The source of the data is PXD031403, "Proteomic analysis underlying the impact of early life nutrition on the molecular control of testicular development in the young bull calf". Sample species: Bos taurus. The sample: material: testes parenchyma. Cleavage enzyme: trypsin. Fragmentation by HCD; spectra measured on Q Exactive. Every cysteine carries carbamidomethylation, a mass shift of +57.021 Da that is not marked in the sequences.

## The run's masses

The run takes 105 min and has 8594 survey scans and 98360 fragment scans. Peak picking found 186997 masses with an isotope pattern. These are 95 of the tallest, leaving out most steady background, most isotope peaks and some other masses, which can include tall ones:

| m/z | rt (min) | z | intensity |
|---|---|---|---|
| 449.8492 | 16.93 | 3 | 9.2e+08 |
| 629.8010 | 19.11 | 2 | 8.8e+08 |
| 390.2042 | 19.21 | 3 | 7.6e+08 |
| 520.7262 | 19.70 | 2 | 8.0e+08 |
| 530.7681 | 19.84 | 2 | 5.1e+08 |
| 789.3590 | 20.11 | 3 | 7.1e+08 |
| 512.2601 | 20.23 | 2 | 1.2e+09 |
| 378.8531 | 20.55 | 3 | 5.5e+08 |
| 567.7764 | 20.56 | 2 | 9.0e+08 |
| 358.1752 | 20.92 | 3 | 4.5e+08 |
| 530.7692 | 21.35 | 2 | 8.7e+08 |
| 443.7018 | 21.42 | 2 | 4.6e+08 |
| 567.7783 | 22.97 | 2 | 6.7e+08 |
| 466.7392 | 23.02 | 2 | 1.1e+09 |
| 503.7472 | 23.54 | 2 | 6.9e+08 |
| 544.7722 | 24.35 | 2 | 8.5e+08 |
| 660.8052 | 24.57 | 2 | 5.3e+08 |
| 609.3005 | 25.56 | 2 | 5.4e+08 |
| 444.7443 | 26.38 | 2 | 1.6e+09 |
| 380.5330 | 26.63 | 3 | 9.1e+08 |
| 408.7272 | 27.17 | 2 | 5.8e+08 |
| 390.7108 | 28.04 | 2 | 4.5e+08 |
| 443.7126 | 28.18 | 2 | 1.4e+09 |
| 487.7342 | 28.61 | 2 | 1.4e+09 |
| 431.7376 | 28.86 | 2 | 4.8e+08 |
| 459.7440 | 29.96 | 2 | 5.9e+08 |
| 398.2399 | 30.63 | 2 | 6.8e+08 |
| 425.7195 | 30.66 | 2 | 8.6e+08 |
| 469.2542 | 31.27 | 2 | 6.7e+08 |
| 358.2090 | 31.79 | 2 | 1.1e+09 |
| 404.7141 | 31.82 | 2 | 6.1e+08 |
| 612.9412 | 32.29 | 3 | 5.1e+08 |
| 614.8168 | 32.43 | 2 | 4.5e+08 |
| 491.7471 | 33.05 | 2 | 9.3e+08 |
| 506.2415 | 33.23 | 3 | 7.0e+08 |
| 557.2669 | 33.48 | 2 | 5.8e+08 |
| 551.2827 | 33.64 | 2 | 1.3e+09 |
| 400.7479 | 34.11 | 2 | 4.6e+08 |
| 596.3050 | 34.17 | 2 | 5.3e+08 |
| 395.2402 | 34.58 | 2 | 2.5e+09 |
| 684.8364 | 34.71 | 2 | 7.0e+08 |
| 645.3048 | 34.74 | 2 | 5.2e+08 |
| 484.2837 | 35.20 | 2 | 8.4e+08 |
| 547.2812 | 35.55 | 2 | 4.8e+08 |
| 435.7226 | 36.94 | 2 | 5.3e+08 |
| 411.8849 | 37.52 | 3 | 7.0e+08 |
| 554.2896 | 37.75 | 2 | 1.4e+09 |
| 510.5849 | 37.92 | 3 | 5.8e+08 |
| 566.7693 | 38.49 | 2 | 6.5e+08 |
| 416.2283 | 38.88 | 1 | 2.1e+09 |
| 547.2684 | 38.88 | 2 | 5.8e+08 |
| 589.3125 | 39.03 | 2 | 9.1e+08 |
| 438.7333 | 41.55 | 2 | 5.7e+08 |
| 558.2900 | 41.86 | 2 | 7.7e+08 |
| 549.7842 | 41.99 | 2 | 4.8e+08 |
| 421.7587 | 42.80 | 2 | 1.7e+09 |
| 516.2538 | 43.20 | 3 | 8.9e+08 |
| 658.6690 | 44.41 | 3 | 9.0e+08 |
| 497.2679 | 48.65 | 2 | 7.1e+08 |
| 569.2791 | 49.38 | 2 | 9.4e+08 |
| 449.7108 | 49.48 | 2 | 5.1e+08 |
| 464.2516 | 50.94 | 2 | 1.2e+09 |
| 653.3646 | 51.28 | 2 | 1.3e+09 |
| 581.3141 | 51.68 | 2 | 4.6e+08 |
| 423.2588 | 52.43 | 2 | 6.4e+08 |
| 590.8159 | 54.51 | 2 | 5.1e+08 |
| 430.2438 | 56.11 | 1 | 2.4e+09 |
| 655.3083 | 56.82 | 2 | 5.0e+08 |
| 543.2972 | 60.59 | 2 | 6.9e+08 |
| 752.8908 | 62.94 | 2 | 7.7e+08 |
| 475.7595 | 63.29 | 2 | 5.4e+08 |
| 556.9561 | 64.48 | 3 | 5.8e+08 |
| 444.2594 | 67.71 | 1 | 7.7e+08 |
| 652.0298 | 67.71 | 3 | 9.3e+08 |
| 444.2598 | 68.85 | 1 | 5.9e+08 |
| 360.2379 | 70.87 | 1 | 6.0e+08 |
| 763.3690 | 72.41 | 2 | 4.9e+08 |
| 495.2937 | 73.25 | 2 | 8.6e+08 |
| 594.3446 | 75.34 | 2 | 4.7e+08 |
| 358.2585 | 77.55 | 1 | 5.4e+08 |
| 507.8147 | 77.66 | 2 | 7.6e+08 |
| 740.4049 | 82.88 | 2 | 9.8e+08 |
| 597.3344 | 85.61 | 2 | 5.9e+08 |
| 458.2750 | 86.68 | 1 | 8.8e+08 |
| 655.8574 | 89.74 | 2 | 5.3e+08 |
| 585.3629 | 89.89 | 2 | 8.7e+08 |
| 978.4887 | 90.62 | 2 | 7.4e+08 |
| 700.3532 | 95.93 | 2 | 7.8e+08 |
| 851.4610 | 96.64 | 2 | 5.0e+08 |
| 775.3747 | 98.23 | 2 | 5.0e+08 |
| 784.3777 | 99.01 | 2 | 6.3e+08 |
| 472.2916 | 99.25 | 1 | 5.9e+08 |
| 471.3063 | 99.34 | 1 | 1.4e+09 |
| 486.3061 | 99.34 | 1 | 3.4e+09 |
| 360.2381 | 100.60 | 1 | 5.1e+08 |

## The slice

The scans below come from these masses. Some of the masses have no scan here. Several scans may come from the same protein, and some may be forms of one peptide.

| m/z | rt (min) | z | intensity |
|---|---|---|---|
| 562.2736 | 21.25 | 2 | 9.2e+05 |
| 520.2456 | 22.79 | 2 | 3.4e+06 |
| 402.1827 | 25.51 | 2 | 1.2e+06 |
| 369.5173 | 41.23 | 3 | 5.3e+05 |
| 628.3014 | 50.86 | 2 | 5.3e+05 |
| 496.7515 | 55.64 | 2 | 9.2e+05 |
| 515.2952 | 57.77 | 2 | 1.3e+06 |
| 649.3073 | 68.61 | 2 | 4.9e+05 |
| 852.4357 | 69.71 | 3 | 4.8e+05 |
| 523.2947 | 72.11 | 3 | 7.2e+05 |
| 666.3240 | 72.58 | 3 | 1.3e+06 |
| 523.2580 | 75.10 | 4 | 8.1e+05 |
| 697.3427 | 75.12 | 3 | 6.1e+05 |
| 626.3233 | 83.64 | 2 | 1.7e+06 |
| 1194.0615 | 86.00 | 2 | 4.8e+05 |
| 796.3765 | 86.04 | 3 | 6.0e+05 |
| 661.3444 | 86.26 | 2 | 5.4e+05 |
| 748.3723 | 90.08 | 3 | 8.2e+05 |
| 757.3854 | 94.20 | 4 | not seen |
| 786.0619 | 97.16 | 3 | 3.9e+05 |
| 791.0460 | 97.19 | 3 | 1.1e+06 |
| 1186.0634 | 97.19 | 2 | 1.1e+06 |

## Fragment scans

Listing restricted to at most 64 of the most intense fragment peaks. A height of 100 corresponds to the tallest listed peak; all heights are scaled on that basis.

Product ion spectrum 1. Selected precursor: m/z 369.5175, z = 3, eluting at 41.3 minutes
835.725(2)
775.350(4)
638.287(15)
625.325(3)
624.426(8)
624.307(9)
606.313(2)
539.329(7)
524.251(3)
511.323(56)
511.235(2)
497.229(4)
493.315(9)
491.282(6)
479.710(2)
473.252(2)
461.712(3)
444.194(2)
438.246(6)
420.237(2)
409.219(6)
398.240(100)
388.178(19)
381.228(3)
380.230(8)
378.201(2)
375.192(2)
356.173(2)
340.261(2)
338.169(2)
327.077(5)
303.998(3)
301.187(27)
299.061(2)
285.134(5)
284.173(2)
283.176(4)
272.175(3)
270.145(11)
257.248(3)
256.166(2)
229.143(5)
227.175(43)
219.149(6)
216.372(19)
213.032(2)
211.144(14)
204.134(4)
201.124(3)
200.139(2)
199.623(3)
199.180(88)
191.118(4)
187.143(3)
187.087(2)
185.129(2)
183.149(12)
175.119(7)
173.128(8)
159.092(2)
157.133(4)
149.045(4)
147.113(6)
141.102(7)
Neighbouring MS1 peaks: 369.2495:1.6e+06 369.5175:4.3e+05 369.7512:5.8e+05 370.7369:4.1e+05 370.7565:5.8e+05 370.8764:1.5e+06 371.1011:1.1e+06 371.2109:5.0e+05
Peptide matches:
#1 LAFHNDSFR: 90%
Source protein: Vacuolar protein sorting 13 homolog C (VPS13C, E1BPX1)
Peak labels:
y1: 175.119
y3: 409.219
y4: 524.251
y5: 638.287
y6: 775.350
y6(2+): 388.178
y7(2+): 461.712
y8(2+): 497.229
b2: 185.129
a2: 157.133

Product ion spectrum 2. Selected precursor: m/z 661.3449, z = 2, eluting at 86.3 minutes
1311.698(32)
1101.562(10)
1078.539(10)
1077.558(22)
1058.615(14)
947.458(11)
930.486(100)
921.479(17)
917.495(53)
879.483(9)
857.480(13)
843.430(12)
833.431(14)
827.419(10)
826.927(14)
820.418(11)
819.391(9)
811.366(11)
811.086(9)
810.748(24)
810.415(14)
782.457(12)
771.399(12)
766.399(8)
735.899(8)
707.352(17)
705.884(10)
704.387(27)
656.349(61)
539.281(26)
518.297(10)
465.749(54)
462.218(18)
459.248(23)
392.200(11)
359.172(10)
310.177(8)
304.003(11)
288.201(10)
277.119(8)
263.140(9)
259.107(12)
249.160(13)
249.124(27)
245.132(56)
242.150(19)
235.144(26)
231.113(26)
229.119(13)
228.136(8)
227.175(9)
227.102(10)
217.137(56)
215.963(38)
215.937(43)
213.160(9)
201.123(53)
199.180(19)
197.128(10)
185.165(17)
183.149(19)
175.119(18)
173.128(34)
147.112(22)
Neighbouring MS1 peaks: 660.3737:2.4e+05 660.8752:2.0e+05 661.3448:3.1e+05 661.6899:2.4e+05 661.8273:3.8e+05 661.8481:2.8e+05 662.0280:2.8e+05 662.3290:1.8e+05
Peptide matches:
#1 MLFPESELSIR: 99%
Source protein: Zinc transporter ZIP11 (SLC39A11, Q2YDD4)
Peak labels:
y1: 175.119
y2: 288.201
y6: 704.387
y7: 833.431
y8: 930.486
y8(2+): 465.749
y9: 1077.558
y9(2+): 539.281
b2: 245.132
b3: 392.200
b8: 947.458
a2: 217.137

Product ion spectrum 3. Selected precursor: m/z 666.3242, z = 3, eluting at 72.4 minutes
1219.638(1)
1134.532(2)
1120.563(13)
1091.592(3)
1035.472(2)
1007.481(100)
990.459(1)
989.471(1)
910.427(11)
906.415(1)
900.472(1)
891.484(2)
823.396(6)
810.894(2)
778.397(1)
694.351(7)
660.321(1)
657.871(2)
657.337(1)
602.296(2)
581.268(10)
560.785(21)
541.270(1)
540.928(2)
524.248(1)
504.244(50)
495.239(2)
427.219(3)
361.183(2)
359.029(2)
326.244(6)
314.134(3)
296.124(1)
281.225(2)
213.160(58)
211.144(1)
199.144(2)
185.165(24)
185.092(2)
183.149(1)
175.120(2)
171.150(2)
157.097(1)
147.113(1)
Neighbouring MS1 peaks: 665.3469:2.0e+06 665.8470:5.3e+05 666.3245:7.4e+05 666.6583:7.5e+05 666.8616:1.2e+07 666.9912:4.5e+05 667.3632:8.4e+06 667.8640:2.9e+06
Peptide matches:
#1 QFTPCQ[Deamidated]LLVDHANNPNK: 45%
#2 another sequence or form: 55%
Source protein: Trifunctional enzyme subunit alpha, mitochondrial (HADHA, Q3SZ00), if the peptide is right
Peak labels:
y1: 147.113
y6: 657.337
y14(2+): 810.894
y14(3+): 540.928
b8: 989.471
y9-H2O: 990.459
parent-H2O(3+): 660.321

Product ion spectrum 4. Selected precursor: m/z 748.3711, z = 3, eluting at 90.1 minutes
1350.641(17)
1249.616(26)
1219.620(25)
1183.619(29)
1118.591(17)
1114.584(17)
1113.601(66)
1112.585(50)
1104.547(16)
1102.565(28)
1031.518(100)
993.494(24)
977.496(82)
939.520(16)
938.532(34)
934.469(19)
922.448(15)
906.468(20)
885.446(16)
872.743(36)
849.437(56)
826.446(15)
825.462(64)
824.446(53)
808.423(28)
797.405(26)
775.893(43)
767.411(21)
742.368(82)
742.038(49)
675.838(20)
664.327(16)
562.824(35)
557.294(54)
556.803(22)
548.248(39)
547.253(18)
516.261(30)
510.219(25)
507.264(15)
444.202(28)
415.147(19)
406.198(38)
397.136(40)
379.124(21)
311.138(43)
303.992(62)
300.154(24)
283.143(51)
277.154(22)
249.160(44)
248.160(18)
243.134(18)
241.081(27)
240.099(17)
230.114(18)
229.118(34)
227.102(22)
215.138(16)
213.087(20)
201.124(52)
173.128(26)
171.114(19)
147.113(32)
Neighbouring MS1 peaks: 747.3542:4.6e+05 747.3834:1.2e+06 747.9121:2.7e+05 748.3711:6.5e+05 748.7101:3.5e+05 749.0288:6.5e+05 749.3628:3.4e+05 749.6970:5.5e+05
Peptide matches:
#1 QESSLFSLTFAPHGYTEVTK with an M+1 precursor: 95%
Source protein: Vacuolar protein sorting 13 homolog C (VPS13C, E1BPX1)
Peak labels:
y1: 147.113
y2: 248.160
y7: 797.405
y8: 934.469
y9: 1031.518
y9(2+): 516.261
y10: 1102.565
y11: 1249.616
y12(2+): 675.838
y14(2+): 775.893
y15(2+): 849.437
b9: 993.494
y9-H2O(2+): 507.264
b2-H2O: 240.099
b2-NH3: 241.081
b4-NH3: 415.147
a2: 230.114
parent-H2O(3+): 742.038
parent-NH3(3+): 742.368

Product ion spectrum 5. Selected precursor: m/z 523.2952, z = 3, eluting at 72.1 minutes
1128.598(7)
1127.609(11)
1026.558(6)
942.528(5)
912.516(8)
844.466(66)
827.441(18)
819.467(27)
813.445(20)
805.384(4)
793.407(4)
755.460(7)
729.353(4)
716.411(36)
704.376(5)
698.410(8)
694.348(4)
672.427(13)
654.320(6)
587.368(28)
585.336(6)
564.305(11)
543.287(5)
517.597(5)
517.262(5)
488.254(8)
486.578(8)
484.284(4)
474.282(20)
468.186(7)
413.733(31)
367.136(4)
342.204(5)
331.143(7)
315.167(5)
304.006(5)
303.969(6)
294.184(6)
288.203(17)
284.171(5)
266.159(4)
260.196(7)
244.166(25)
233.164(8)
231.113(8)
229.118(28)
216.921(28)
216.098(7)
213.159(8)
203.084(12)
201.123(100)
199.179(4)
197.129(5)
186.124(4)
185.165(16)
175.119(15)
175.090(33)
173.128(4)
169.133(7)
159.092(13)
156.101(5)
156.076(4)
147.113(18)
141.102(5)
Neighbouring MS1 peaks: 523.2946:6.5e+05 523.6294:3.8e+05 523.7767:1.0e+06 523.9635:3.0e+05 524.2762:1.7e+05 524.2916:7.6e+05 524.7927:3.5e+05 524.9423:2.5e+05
Peptide matches:
#1 DIIVTNVDLTSIHK: 99%
Source protein: Vacuolar protein sorting 13 homolog C (VPS13C, E1BPX1)
Peak labels:
y1: 147.113
y2: 284.171
y4: 484.284
y5: 585.336
y6: 698.410
y7: 813.445
y8: 912.516
y9: 1026.558
y10: 1127.609
y10(2+): 564.305
b2: 229.118
b3: 342.204
y2-H2O: 266.159
a2: 201.123
internal-VTN: 315.167
Probable co-eluting peptide: AMQELWLR [z=2] - y1 175.119, b2 203.084, y2 288.203, b3 331.143, y3 474.282, y4 587.368, y5 716.411, y6 844.466

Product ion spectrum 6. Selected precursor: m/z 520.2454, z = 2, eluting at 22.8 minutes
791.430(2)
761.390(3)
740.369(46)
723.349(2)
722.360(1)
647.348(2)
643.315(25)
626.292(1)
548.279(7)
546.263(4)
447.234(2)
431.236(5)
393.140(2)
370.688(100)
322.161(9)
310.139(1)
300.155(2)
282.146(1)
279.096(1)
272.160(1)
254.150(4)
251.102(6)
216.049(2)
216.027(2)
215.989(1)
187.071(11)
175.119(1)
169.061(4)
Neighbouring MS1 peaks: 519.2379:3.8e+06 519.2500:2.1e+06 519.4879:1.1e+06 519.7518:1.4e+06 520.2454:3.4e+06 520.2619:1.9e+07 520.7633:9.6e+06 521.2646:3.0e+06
Peptide matches:
#1 DYNVTANSR: 90%
Source protein: L-lactate dehydrogenase A chain (LDHA, P19858)
Peak labels:
y1: 175.119
y4: 447.234
y5: 548.279
y6: 647.348
y7: 761.390
b2: 279.096
b3: 393.140
a2: 251.102
Probable co-eluting peptide: EGIPPDQQR [z=2] - b2 187.071, b3 300.155, y3 431.236, y4 546.263, y5 643.315, y6 740.369

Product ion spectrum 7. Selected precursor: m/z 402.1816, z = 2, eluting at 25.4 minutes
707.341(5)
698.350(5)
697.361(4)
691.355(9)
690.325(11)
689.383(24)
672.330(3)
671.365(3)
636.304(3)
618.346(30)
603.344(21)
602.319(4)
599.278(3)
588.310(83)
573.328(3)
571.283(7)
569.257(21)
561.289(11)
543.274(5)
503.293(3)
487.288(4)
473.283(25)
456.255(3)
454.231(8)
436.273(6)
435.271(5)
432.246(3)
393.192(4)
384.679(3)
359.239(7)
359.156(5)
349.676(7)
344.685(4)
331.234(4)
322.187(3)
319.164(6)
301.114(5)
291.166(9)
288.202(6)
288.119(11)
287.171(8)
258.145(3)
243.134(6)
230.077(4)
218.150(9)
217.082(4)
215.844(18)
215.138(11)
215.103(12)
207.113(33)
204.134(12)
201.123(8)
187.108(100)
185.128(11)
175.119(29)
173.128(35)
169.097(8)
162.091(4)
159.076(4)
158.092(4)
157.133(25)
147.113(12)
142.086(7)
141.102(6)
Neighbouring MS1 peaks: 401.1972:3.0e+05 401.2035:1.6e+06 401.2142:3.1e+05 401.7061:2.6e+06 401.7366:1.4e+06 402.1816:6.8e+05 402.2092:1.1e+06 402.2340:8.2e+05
Peptide matches:
#1 SFDYSGK: 99%
Source protein: 4'-phosphopantetheine phosphatase (PANK4, F1MLD0)
Peak labels:
y1: 147.113
y2: 204.134
y3: 291.166
y4: 454.231
y5: 569.257
y2-NH3: 187.108
a2: 207.113

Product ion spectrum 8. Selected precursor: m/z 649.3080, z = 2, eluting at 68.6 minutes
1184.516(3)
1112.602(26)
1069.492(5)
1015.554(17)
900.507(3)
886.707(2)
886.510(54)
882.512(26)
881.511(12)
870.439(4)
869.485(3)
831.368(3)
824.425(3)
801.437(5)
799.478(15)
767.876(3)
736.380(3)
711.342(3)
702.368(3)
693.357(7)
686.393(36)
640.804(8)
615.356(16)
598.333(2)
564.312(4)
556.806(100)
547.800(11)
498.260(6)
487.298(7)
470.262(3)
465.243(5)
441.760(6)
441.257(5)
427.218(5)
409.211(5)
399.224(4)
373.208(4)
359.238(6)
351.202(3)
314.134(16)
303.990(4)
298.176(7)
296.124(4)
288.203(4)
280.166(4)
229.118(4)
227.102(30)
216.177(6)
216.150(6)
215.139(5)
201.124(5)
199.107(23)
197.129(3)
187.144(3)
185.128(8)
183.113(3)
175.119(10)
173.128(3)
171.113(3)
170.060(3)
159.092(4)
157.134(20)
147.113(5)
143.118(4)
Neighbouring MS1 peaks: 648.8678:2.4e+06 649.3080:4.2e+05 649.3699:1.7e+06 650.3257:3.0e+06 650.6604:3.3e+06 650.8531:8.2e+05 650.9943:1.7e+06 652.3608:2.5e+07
Peptide matches:
#1 LDDNFEVNFGK: 90%
Source protein: Vacuolar protein sorting 13 homolog C (VPS13C, E1BPX1)
Peak labels:
y1: 147.113
y3: 351.202
y4: 465.243
y5: 564.312
y6: 693.357
y9: 1069.492
y10: 1184.516
b2: 229.118
a2: 201.124
Probable co-eluting peptide: ALPESLAQQALR [z=2] - y1 175.119, b2 185.128, y2 288.203, y3 359.238, y4 487.298, y5 615.356, y6 686.393, y7 799.478, y8 886.510, y9 1015.554, y10 1112.602

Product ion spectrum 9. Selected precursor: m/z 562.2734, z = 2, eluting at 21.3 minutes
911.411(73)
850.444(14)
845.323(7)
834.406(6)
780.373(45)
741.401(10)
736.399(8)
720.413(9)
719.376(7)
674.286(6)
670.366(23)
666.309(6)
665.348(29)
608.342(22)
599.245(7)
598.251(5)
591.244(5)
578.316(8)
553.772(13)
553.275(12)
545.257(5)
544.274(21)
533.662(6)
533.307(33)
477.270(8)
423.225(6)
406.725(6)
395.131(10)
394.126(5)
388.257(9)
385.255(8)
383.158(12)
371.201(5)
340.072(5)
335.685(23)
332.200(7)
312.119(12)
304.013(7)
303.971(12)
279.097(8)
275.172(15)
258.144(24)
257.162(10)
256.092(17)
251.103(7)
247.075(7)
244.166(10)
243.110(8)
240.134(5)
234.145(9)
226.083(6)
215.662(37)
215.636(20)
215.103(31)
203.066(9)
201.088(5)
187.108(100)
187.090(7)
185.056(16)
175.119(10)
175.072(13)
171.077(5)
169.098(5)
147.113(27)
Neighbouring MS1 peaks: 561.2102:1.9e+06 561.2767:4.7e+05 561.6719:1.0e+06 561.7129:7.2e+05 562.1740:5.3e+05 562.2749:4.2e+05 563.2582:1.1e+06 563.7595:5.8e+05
Peptide matches:
#1 DSANQGYIQK: 99%
Source protein: Vacuolar protein sorting 13 homolog C (VPS13C, E1BPX1)
Peak labels:
y1: 147.113
y2: 275.172
y3: 388.257
y5: 608.342
y6: 736.399
y7: 850.444
b2: 203.066
y2-H2O: 257.162
y2-NH3: 258.144
y4-H2O: 533.307
y6-NH3: 719.376
b2-H2O: 185.056
b3-H2O: 256.092
a2: 175.072
Probable co-eluting peptide: DVMDSTTTQK [z=2] - b2 215.103, y4 477.270, y5 578.316, y6 665.348, y7 780.373, y8 911.411

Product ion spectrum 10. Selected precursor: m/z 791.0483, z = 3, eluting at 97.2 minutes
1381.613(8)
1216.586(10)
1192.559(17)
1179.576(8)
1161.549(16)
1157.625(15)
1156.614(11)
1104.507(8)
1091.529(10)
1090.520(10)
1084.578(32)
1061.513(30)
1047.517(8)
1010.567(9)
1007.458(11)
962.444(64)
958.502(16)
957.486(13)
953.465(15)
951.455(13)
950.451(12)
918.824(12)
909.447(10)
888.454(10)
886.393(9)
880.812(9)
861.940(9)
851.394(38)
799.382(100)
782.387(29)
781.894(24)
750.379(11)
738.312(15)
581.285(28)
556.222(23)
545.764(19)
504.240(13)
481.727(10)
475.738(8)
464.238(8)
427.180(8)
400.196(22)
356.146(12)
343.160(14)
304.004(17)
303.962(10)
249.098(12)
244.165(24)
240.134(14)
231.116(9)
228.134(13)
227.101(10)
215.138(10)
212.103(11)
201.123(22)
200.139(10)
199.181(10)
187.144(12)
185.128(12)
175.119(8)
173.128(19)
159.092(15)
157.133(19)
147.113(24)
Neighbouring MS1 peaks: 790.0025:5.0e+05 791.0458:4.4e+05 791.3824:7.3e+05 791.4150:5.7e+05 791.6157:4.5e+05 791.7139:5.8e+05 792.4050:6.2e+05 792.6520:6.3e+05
Peptide matches:
#1 DPNTYFIVGTAMVYPEEAEPK: 90%
Source protein: DNA damage-binding protein 1 (DDB1, A1A4K3)
Peak labels:
y1: 147.113
y2: 244.165
y7: 799.382
y7(2+): 400.196
y8: 962.444
y8(2+): 481.727
y9: 1061.513
y10: 1192.559
b6: 738.312
b7: 851.394
b8: 950.451
b11: 1179.576
y6-NH3(2+): 343.160
b10-H2O: 1090.520
b11-H2O: 1161.549
internal-PEE: 356.146
internal-PEEA: 427.180
internal-PEEAE: 556.222
b8 M+1: 951.455
b10-H2O M+1: 1091.529

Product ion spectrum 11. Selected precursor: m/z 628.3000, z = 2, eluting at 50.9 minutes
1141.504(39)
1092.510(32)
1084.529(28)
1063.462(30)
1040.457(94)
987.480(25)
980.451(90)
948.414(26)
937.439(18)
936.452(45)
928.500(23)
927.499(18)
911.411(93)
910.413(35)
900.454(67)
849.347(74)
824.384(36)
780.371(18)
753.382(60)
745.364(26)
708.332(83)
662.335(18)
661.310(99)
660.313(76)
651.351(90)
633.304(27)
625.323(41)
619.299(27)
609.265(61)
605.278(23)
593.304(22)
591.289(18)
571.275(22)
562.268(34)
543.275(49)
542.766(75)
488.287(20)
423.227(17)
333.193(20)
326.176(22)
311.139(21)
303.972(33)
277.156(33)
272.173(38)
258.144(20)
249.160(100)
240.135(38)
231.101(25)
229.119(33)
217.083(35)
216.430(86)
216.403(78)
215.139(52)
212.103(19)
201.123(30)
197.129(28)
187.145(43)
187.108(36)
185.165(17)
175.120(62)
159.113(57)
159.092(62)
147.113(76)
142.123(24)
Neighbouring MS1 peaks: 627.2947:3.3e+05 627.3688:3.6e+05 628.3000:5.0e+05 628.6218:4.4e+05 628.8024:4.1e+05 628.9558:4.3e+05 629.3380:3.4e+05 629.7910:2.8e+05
Peptide matches:
#1 NGPSFQTTFEK: 99%
Source protein: Vacuolar protein sorting 13 homolog C (VPS13C, E1BPX1)
Peak labels:
y1: 147.113
y3: 423.227
y5: 625.323
y6: 753.382
y7: 900.454
y8: 987.480
y9: 1084.529
y9(2+): 542.766
y10(2+): 571.275
b9: 980.451
y2-H2O: 258.144
y10-H2O(2+): 562.268
parent-H2O(2+): 619.299

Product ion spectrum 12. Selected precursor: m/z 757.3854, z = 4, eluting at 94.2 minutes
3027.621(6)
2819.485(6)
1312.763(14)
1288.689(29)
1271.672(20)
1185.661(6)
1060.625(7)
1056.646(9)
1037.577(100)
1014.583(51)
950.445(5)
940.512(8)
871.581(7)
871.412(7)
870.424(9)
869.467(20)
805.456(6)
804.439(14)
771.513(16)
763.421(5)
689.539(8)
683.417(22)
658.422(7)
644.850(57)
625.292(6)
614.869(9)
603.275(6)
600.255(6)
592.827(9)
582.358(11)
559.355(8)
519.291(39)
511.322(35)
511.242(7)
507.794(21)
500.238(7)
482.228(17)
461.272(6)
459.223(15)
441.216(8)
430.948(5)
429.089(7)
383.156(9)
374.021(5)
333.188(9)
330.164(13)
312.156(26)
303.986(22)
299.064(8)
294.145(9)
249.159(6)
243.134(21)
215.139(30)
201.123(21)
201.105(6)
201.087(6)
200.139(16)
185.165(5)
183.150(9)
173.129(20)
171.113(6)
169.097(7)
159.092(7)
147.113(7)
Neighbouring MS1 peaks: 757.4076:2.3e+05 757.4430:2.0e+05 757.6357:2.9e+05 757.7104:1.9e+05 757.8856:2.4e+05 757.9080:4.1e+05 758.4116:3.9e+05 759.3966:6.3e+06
Peptide matches:
#1 EAEAVIPDHCVFASNTSALPIGEIATVSK: 90%
Source protein: Trifunctional enzyme subunit alpha, mitochondrial (HADHA, Q3SZ00)
Peak labels:
y1: 147.113
y8: 804.439
y10: 1014.583
y10(2+): 507.794
b2: 201.087
b5: 500.238
b16(2+): 871.412
b18(2+): 950.445
b4-H2O: 383.156
b5-H2O: 482.228

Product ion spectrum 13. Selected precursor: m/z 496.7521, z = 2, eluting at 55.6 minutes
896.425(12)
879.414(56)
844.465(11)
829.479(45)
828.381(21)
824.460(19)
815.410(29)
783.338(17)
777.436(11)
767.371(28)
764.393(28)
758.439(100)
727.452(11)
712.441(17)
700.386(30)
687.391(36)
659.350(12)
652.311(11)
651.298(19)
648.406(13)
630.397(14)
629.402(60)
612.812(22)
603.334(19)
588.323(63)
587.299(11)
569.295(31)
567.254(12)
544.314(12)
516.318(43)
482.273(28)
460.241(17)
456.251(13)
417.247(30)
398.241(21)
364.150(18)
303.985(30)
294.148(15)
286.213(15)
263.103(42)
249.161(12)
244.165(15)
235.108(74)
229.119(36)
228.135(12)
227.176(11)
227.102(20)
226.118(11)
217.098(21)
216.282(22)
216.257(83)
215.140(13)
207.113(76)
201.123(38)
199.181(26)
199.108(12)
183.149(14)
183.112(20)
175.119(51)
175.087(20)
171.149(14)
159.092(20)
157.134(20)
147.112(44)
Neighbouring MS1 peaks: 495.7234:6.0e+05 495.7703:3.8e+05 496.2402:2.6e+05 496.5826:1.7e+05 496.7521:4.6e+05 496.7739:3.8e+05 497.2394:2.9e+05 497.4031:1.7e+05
Peptide matches:
#1 IDLDELM[Oxidation]K: 90%
Source protein: ARB2 cotranscriptional regulator A (ARB2A, A0A3Q1NM09)
Peak labels:
y1: 147.112
y2: 294.148
y5: 651.298
y6: 764.393
y7: 879.414
b2: 229.119
y6-CH4SO: 700.386
y7-CH4SO: 815.410
b7-H2O: 828.381
a2: 201.123

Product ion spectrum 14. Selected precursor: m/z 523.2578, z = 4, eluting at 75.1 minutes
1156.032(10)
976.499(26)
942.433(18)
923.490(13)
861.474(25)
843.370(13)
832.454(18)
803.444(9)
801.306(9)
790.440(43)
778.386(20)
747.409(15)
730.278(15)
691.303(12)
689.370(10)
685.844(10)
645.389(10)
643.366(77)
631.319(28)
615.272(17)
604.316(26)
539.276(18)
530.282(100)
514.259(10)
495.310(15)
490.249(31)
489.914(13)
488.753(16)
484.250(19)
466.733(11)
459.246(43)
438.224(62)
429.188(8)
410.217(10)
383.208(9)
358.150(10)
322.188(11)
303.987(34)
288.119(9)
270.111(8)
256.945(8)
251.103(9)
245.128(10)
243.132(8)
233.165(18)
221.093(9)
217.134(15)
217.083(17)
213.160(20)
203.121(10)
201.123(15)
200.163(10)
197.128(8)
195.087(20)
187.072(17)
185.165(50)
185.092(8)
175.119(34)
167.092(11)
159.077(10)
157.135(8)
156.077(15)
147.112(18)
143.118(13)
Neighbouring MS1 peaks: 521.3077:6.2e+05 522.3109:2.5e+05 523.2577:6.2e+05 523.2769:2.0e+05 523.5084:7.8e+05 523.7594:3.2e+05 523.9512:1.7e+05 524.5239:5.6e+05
Peptide matches:
#1 VIGHYAGEDATDAFLAFHR: 99%
Source protein: Acyl-CoA 6-desaturase (FADS2, A4FV48)
Peak labels:
y1: 175.119
y3: 459.246
y4: 530.282
y5: 643.366
y5(2+): 322.188
y6: 790.440
y7: 861.474
y8: 976.499
y8(2+): 488.753
y9(2+): 539.276
b2: 213.160
b9: 942.433
b12(2+): 615.272
a2: 185.165
internal-GE-CO: 159.077
internal-GH-CO: 167.092
internal-GE: 187.072
internal-GH: 195.087
internal-TD: 217.083
internal-DAT-H2O: 270.111
internal-DAT: 288.119
internal-GHY: 358.150
internal-GHYA: 429.188

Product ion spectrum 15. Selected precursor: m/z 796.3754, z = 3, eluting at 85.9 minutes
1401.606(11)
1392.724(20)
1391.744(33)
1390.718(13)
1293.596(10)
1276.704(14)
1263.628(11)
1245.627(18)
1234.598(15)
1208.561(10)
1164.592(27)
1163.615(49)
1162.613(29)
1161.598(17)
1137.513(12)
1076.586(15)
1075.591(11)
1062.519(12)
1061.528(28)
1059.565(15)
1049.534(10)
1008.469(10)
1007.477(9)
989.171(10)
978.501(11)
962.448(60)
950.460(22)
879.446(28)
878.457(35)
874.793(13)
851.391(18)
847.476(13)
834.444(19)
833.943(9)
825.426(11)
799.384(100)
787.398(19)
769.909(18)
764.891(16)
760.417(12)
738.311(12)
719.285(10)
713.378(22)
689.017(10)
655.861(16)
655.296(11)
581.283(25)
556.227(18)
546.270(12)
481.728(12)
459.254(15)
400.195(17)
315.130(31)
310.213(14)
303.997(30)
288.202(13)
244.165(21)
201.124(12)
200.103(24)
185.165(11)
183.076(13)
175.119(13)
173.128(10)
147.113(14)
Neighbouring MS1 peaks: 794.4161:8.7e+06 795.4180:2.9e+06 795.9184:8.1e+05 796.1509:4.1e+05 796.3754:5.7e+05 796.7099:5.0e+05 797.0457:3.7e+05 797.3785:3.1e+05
Relative to scan 10, this peptide measures about 15.98 Da heavier. The peaks in common include scan 10's b8, y1, y2, y7, y7(2+), y8, y8(2+) and y9. Shifted by that mass: that scan's y10 to 1208.561.
Peptide matches:
#1 DPNTYFIVGTAM[Oxidation]VYPEEAEPK: 99%
Source protein: DNA damage-binding protein 1 (DDB1, A1A4K3)
Peak labels:
y1: 147.113
y2: 244.165
y7: 799.384
y7(2+): 400.195
y8: 962.448
y8(2+): 481.728
y9: 1061.528
y10: 1208.561
b6: 738.311
b7: 851.391
b8: 950.460
b9: 1007.477
internal-PEEAE: 556.227

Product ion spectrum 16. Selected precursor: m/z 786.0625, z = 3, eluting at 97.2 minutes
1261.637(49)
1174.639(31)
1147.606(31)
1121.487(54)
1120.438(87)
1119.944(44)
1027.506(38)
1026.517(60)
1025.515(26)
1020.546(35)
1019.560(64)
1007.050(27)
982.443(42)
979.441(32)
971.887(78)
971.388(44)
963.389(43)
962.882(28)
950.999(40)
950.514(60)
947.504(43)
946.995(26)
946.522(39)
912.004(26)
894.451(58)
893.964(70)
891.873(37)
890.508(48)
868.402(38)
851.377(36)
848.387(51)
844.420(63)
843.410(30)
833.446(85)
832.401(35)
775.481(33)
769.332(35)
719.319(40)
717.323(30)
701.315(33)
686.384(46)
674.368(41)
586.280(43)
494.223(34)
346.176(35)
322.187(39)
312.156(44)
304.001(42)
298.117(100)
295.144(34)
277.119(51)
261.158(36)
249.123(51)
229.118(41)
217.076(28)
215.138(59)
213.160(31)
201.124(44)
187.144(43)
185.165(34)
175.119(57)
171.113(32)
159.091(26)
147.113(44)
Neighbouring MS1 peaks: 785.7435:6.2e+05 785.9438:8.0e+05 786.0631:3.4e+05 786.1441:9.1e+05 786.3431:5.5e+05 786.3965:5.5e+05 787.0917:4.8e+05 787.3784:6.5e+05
Peptide matches:
#1 GHLESMNVNLNQEDLNLLFR: 99%
Source protein: Vacuolar protein sorting 13 homolog C (VPS13C, E1BPX1)
Peak labels:
y1: 175.119
y2: 322.187
y6: 775.481
y7: 890.508
y8: 1019.560
y9: 1147.606
y10: 1261.637
b7: 769.332
b8: 868.402
b9: 982.443
b8-NH3: 851.377

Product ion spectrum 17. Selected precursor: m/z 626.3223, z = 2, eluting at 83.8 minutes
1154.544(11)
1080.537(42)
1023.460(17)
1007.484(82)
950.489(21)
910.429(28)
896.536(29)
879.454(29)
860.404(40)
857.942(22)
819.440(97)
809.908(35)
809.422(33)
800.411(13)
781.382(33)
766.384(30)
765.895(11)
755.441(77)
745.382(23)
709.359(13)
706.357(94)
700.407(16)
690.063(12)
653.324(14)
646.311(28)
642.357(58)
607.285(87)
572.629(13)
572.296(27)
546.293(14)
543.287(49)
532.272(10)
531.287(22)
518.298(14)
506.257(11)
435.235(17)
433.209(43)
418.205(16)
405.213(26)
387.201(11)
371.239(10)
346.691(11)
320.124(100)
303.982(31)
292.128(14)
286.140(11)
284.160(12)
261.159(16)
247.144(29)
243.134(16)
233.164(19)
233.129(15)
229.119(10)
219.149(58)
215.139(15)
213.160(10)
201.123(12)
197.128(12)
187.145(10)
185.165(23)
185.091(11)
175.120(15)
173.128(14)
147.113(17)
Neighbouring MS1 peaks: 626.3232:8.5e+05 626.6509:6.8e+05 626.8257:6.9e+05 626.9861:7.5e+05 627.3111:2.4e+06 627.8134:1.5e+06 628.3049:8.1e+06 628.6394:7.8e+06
Peptide matches:
#1 GDFILVGDLM[Oxidation]R: 99%
Source protein: DNA damage-binding protein 1 (DDB1, A1A4K3)
Peak labels:
y1: 175.120
y3: 435.235
y5: 607.285
y6: 706.357
y7: 819.440
b3: 320.124
b4: 433.209
b5: 546.293
y3-CH4SO: 371.239
y5-CH4SO: 543.287
y6-CH4SO: 642.357
y7-CH4SO: 755.441
a3: 292.128
a4: 405.213
a5: 518.298
internal-GDL: 286.140
Probable co-eluting peptide: YPSLSLHGIEGAFSGSGAK [z=3] - y1 147.113, y6 506.257, y7 653.324, y9 781.382, y10 910.429, y12 1080.537

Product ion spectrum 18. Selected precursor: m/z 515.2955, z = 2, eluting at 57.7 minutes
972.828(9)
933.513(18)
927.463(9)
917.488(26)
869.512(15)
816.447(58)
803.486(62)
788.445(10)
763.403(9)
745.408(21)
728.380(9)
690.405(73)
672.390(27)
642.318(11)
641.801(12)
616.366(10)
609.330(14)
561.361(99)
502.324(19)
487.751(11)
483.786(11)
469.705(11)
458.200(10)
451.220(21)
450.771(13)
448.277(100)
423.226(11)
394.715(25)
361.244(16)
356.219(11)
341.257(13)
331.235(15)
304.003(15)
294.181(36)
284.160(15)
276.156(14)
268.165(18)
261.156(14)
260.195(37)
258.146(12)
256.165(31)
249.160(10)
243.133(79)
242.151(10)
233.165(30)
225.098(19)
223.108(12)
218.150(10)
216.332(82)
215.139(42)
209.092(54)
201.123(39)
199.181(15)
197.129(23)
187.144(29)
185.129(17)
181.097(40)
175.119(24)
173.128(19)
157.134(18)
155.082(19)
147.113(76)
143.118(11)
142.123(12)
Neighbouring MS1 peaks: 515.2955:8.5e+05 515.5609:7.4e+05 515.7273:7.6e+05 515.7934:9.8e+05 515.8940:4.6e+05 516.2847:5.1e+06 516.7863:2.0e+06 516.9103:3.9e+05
Peptide matches:
#1 EPLEISTLK: 99%
Source protein: Vacuolar protein sorting 13 homolog C (VPS13C, E1BPX1)
Peak labels:
y1: 147.113
y2: 260.195
y3: 361.244
y4: 448.277
y5: 561.361
y6: 690.405
y7: 803.486
y8(2+): 450.771
y6-H2O: 672.390
b2-H2O: 209.092
b4-H2O: 451.220
internal-LEI: 356.219
Probable co-eluting peptide: LTAEELLNK [z=2] - b2 215.139, y2 261.156, y5 616.366, y6 745.408, y7 816.447, y8 917.488

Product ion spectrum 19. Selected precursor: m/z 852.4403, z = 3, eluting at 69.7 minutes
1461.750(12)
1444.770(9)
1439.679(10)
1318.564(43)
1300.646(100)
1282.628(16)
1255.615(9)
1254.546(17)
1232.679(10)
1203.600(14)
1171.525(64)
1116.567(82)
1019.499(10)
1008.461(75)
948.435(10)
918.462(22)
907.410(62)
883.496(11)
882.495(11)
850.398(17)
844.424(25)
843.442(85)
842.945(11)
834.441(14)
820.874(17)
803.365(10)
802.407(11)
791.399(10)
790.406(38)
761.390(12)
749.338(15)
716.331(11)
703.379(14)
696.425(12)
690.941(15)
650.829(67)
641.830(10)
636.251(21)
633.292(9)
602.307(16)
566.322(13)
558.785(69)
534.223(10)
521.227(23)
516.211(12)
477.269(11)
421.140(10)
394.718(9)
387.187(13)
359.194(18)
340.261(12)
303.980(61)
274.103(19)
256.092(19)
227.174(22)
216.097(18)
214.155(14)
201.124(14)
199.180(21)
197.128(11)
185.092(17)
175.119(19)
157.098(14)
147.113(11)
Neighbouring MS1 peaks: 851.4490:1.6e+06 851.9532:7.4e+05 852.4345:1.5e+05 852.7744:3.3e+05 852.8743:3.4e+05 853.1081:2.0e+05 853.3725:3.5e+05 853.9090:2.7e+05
Peptide matches:
#1 ILLENLGEASSQPSPTQSTQEAVR: 99%
Source protein: Vacuolar protein sorting 13 homolog C (VPS13C, E1BPX1)
Peak labels:
y1: 175.119
y6: 703.379
y7: 790.406
y8: 918.462
y9: 1019.499
y10: 1116.567
y10(2+): 558.785
y11: 1203.600
y11(2+): 602.307
y12: 1300.646
y12(2+): 650.829
b2: 227.174
b3: 340.261
b6: 696.425
b8: 882.495
y7-NH3(2+): 387.187
y12-H2O: 1282.628
y12-H2O(2+): 641.830
b5-NH3: 566.322
a2: 199.180
b8 M+1: 883.496
Probable co-eluting peptide: GTDIM[Oxidation]YTGTLDCWR [z=2] - b3 274.103, y3 521.227, b5 534.223, y5 749.338, y7 907.410, y8 1008.461, y9 1171.525, y10 1318.564

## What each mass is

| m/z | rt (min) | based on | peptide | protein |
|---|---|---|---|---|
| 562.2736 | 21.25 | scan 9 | DSANQGYIQK | VPS13C |
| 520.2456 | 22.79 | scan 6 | DYNVTANSR | LDHA |
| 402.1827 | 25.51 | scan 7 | SFDYSGK | PANK4 |
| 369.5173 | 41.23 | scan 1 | LAFHNDSFR | VPS13C |
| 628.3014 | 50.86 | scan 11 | NGPSFQTTFEK | VPS13C |
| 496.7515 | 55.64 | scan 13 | IDLDELM[Oxidation]K | ARB2A |
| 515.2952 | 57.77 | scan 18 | EPLEISTLK | VPS13C |
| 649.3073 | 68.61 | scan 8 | LDDNFEVNFGK | VPS13C |
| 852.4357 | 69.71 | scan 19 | ILLENLGEASSQPSPTQSTQEAVR | VPS13C |
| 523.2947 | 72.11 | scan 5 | DIIVTNVDLTSIHK | VPS13C |
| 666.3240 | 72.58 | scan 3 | QFTPCQ[Deamidated]LLVDHANNPNK (only a guess) | HADHA, if the peptide is right |
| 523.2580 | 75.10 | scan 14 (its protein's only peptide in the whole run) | VIGHYAGEDATDAFLAFHR | FADS2 (rests on one peptide) |
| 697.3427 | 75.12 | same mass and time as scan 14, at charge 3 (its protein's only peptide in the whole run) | VIGHYAGEDATDAFLAFHR | FADS2 (rests on one peptide) |
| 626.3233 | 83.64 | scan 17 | GDFILVGDLM[Oxidation]R | DDB1 |
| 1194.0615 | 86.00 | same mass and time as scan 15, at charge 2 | DPNTYFIVGTAM[Oxidation]VYPEEAEPK | DDB1 |
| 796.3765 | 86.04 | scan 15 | DPNTYFIVGTAM[Oxidation]VYPEEAEPK | DDB1 |
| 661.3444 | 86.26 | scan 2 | MLFPESELSIR | SLC39A11 |
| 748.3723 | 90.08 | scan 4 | QESSLFSLTFAPHGYTEVTK with an M+1 precursor | VPS13C |
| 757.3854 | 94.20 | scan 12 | EAEAVIPDHCVFASNTSALPIGEIATVSK | HADHA |
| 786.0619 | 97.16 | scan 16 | GHLESMNVNLNQEDLNLLFR | VPS13C |
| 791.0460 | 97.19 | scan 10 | DPNTYFIVGTAMVYPEEAEPK | DDB1 |
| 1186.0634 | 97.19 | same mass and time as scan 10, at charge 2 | DPNTYFIVGTAMVYPEEAEPK | DDB1 |

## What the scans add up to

- Scans 1, 4, 5, 8, 9, 11, 16, 18 and 19: 9 peptides of Vacuolar protein sorting 13 homolog C (VPS13C, E1BPX1). These scans cover residues 1001-1011, 1346-1365, 1393-1401, 1645-1658, 1880-1903, 1958-1966, 2483-2502, 3156-3166 and 3701-3710 of its 3753 residues.
- Scans 10, 15 and 17: 2 peptides of DNA damage-binding protein 1 (DDB1, A1A4K3). These scans cover residues 824-844 and 918-928 of its 1140 residues.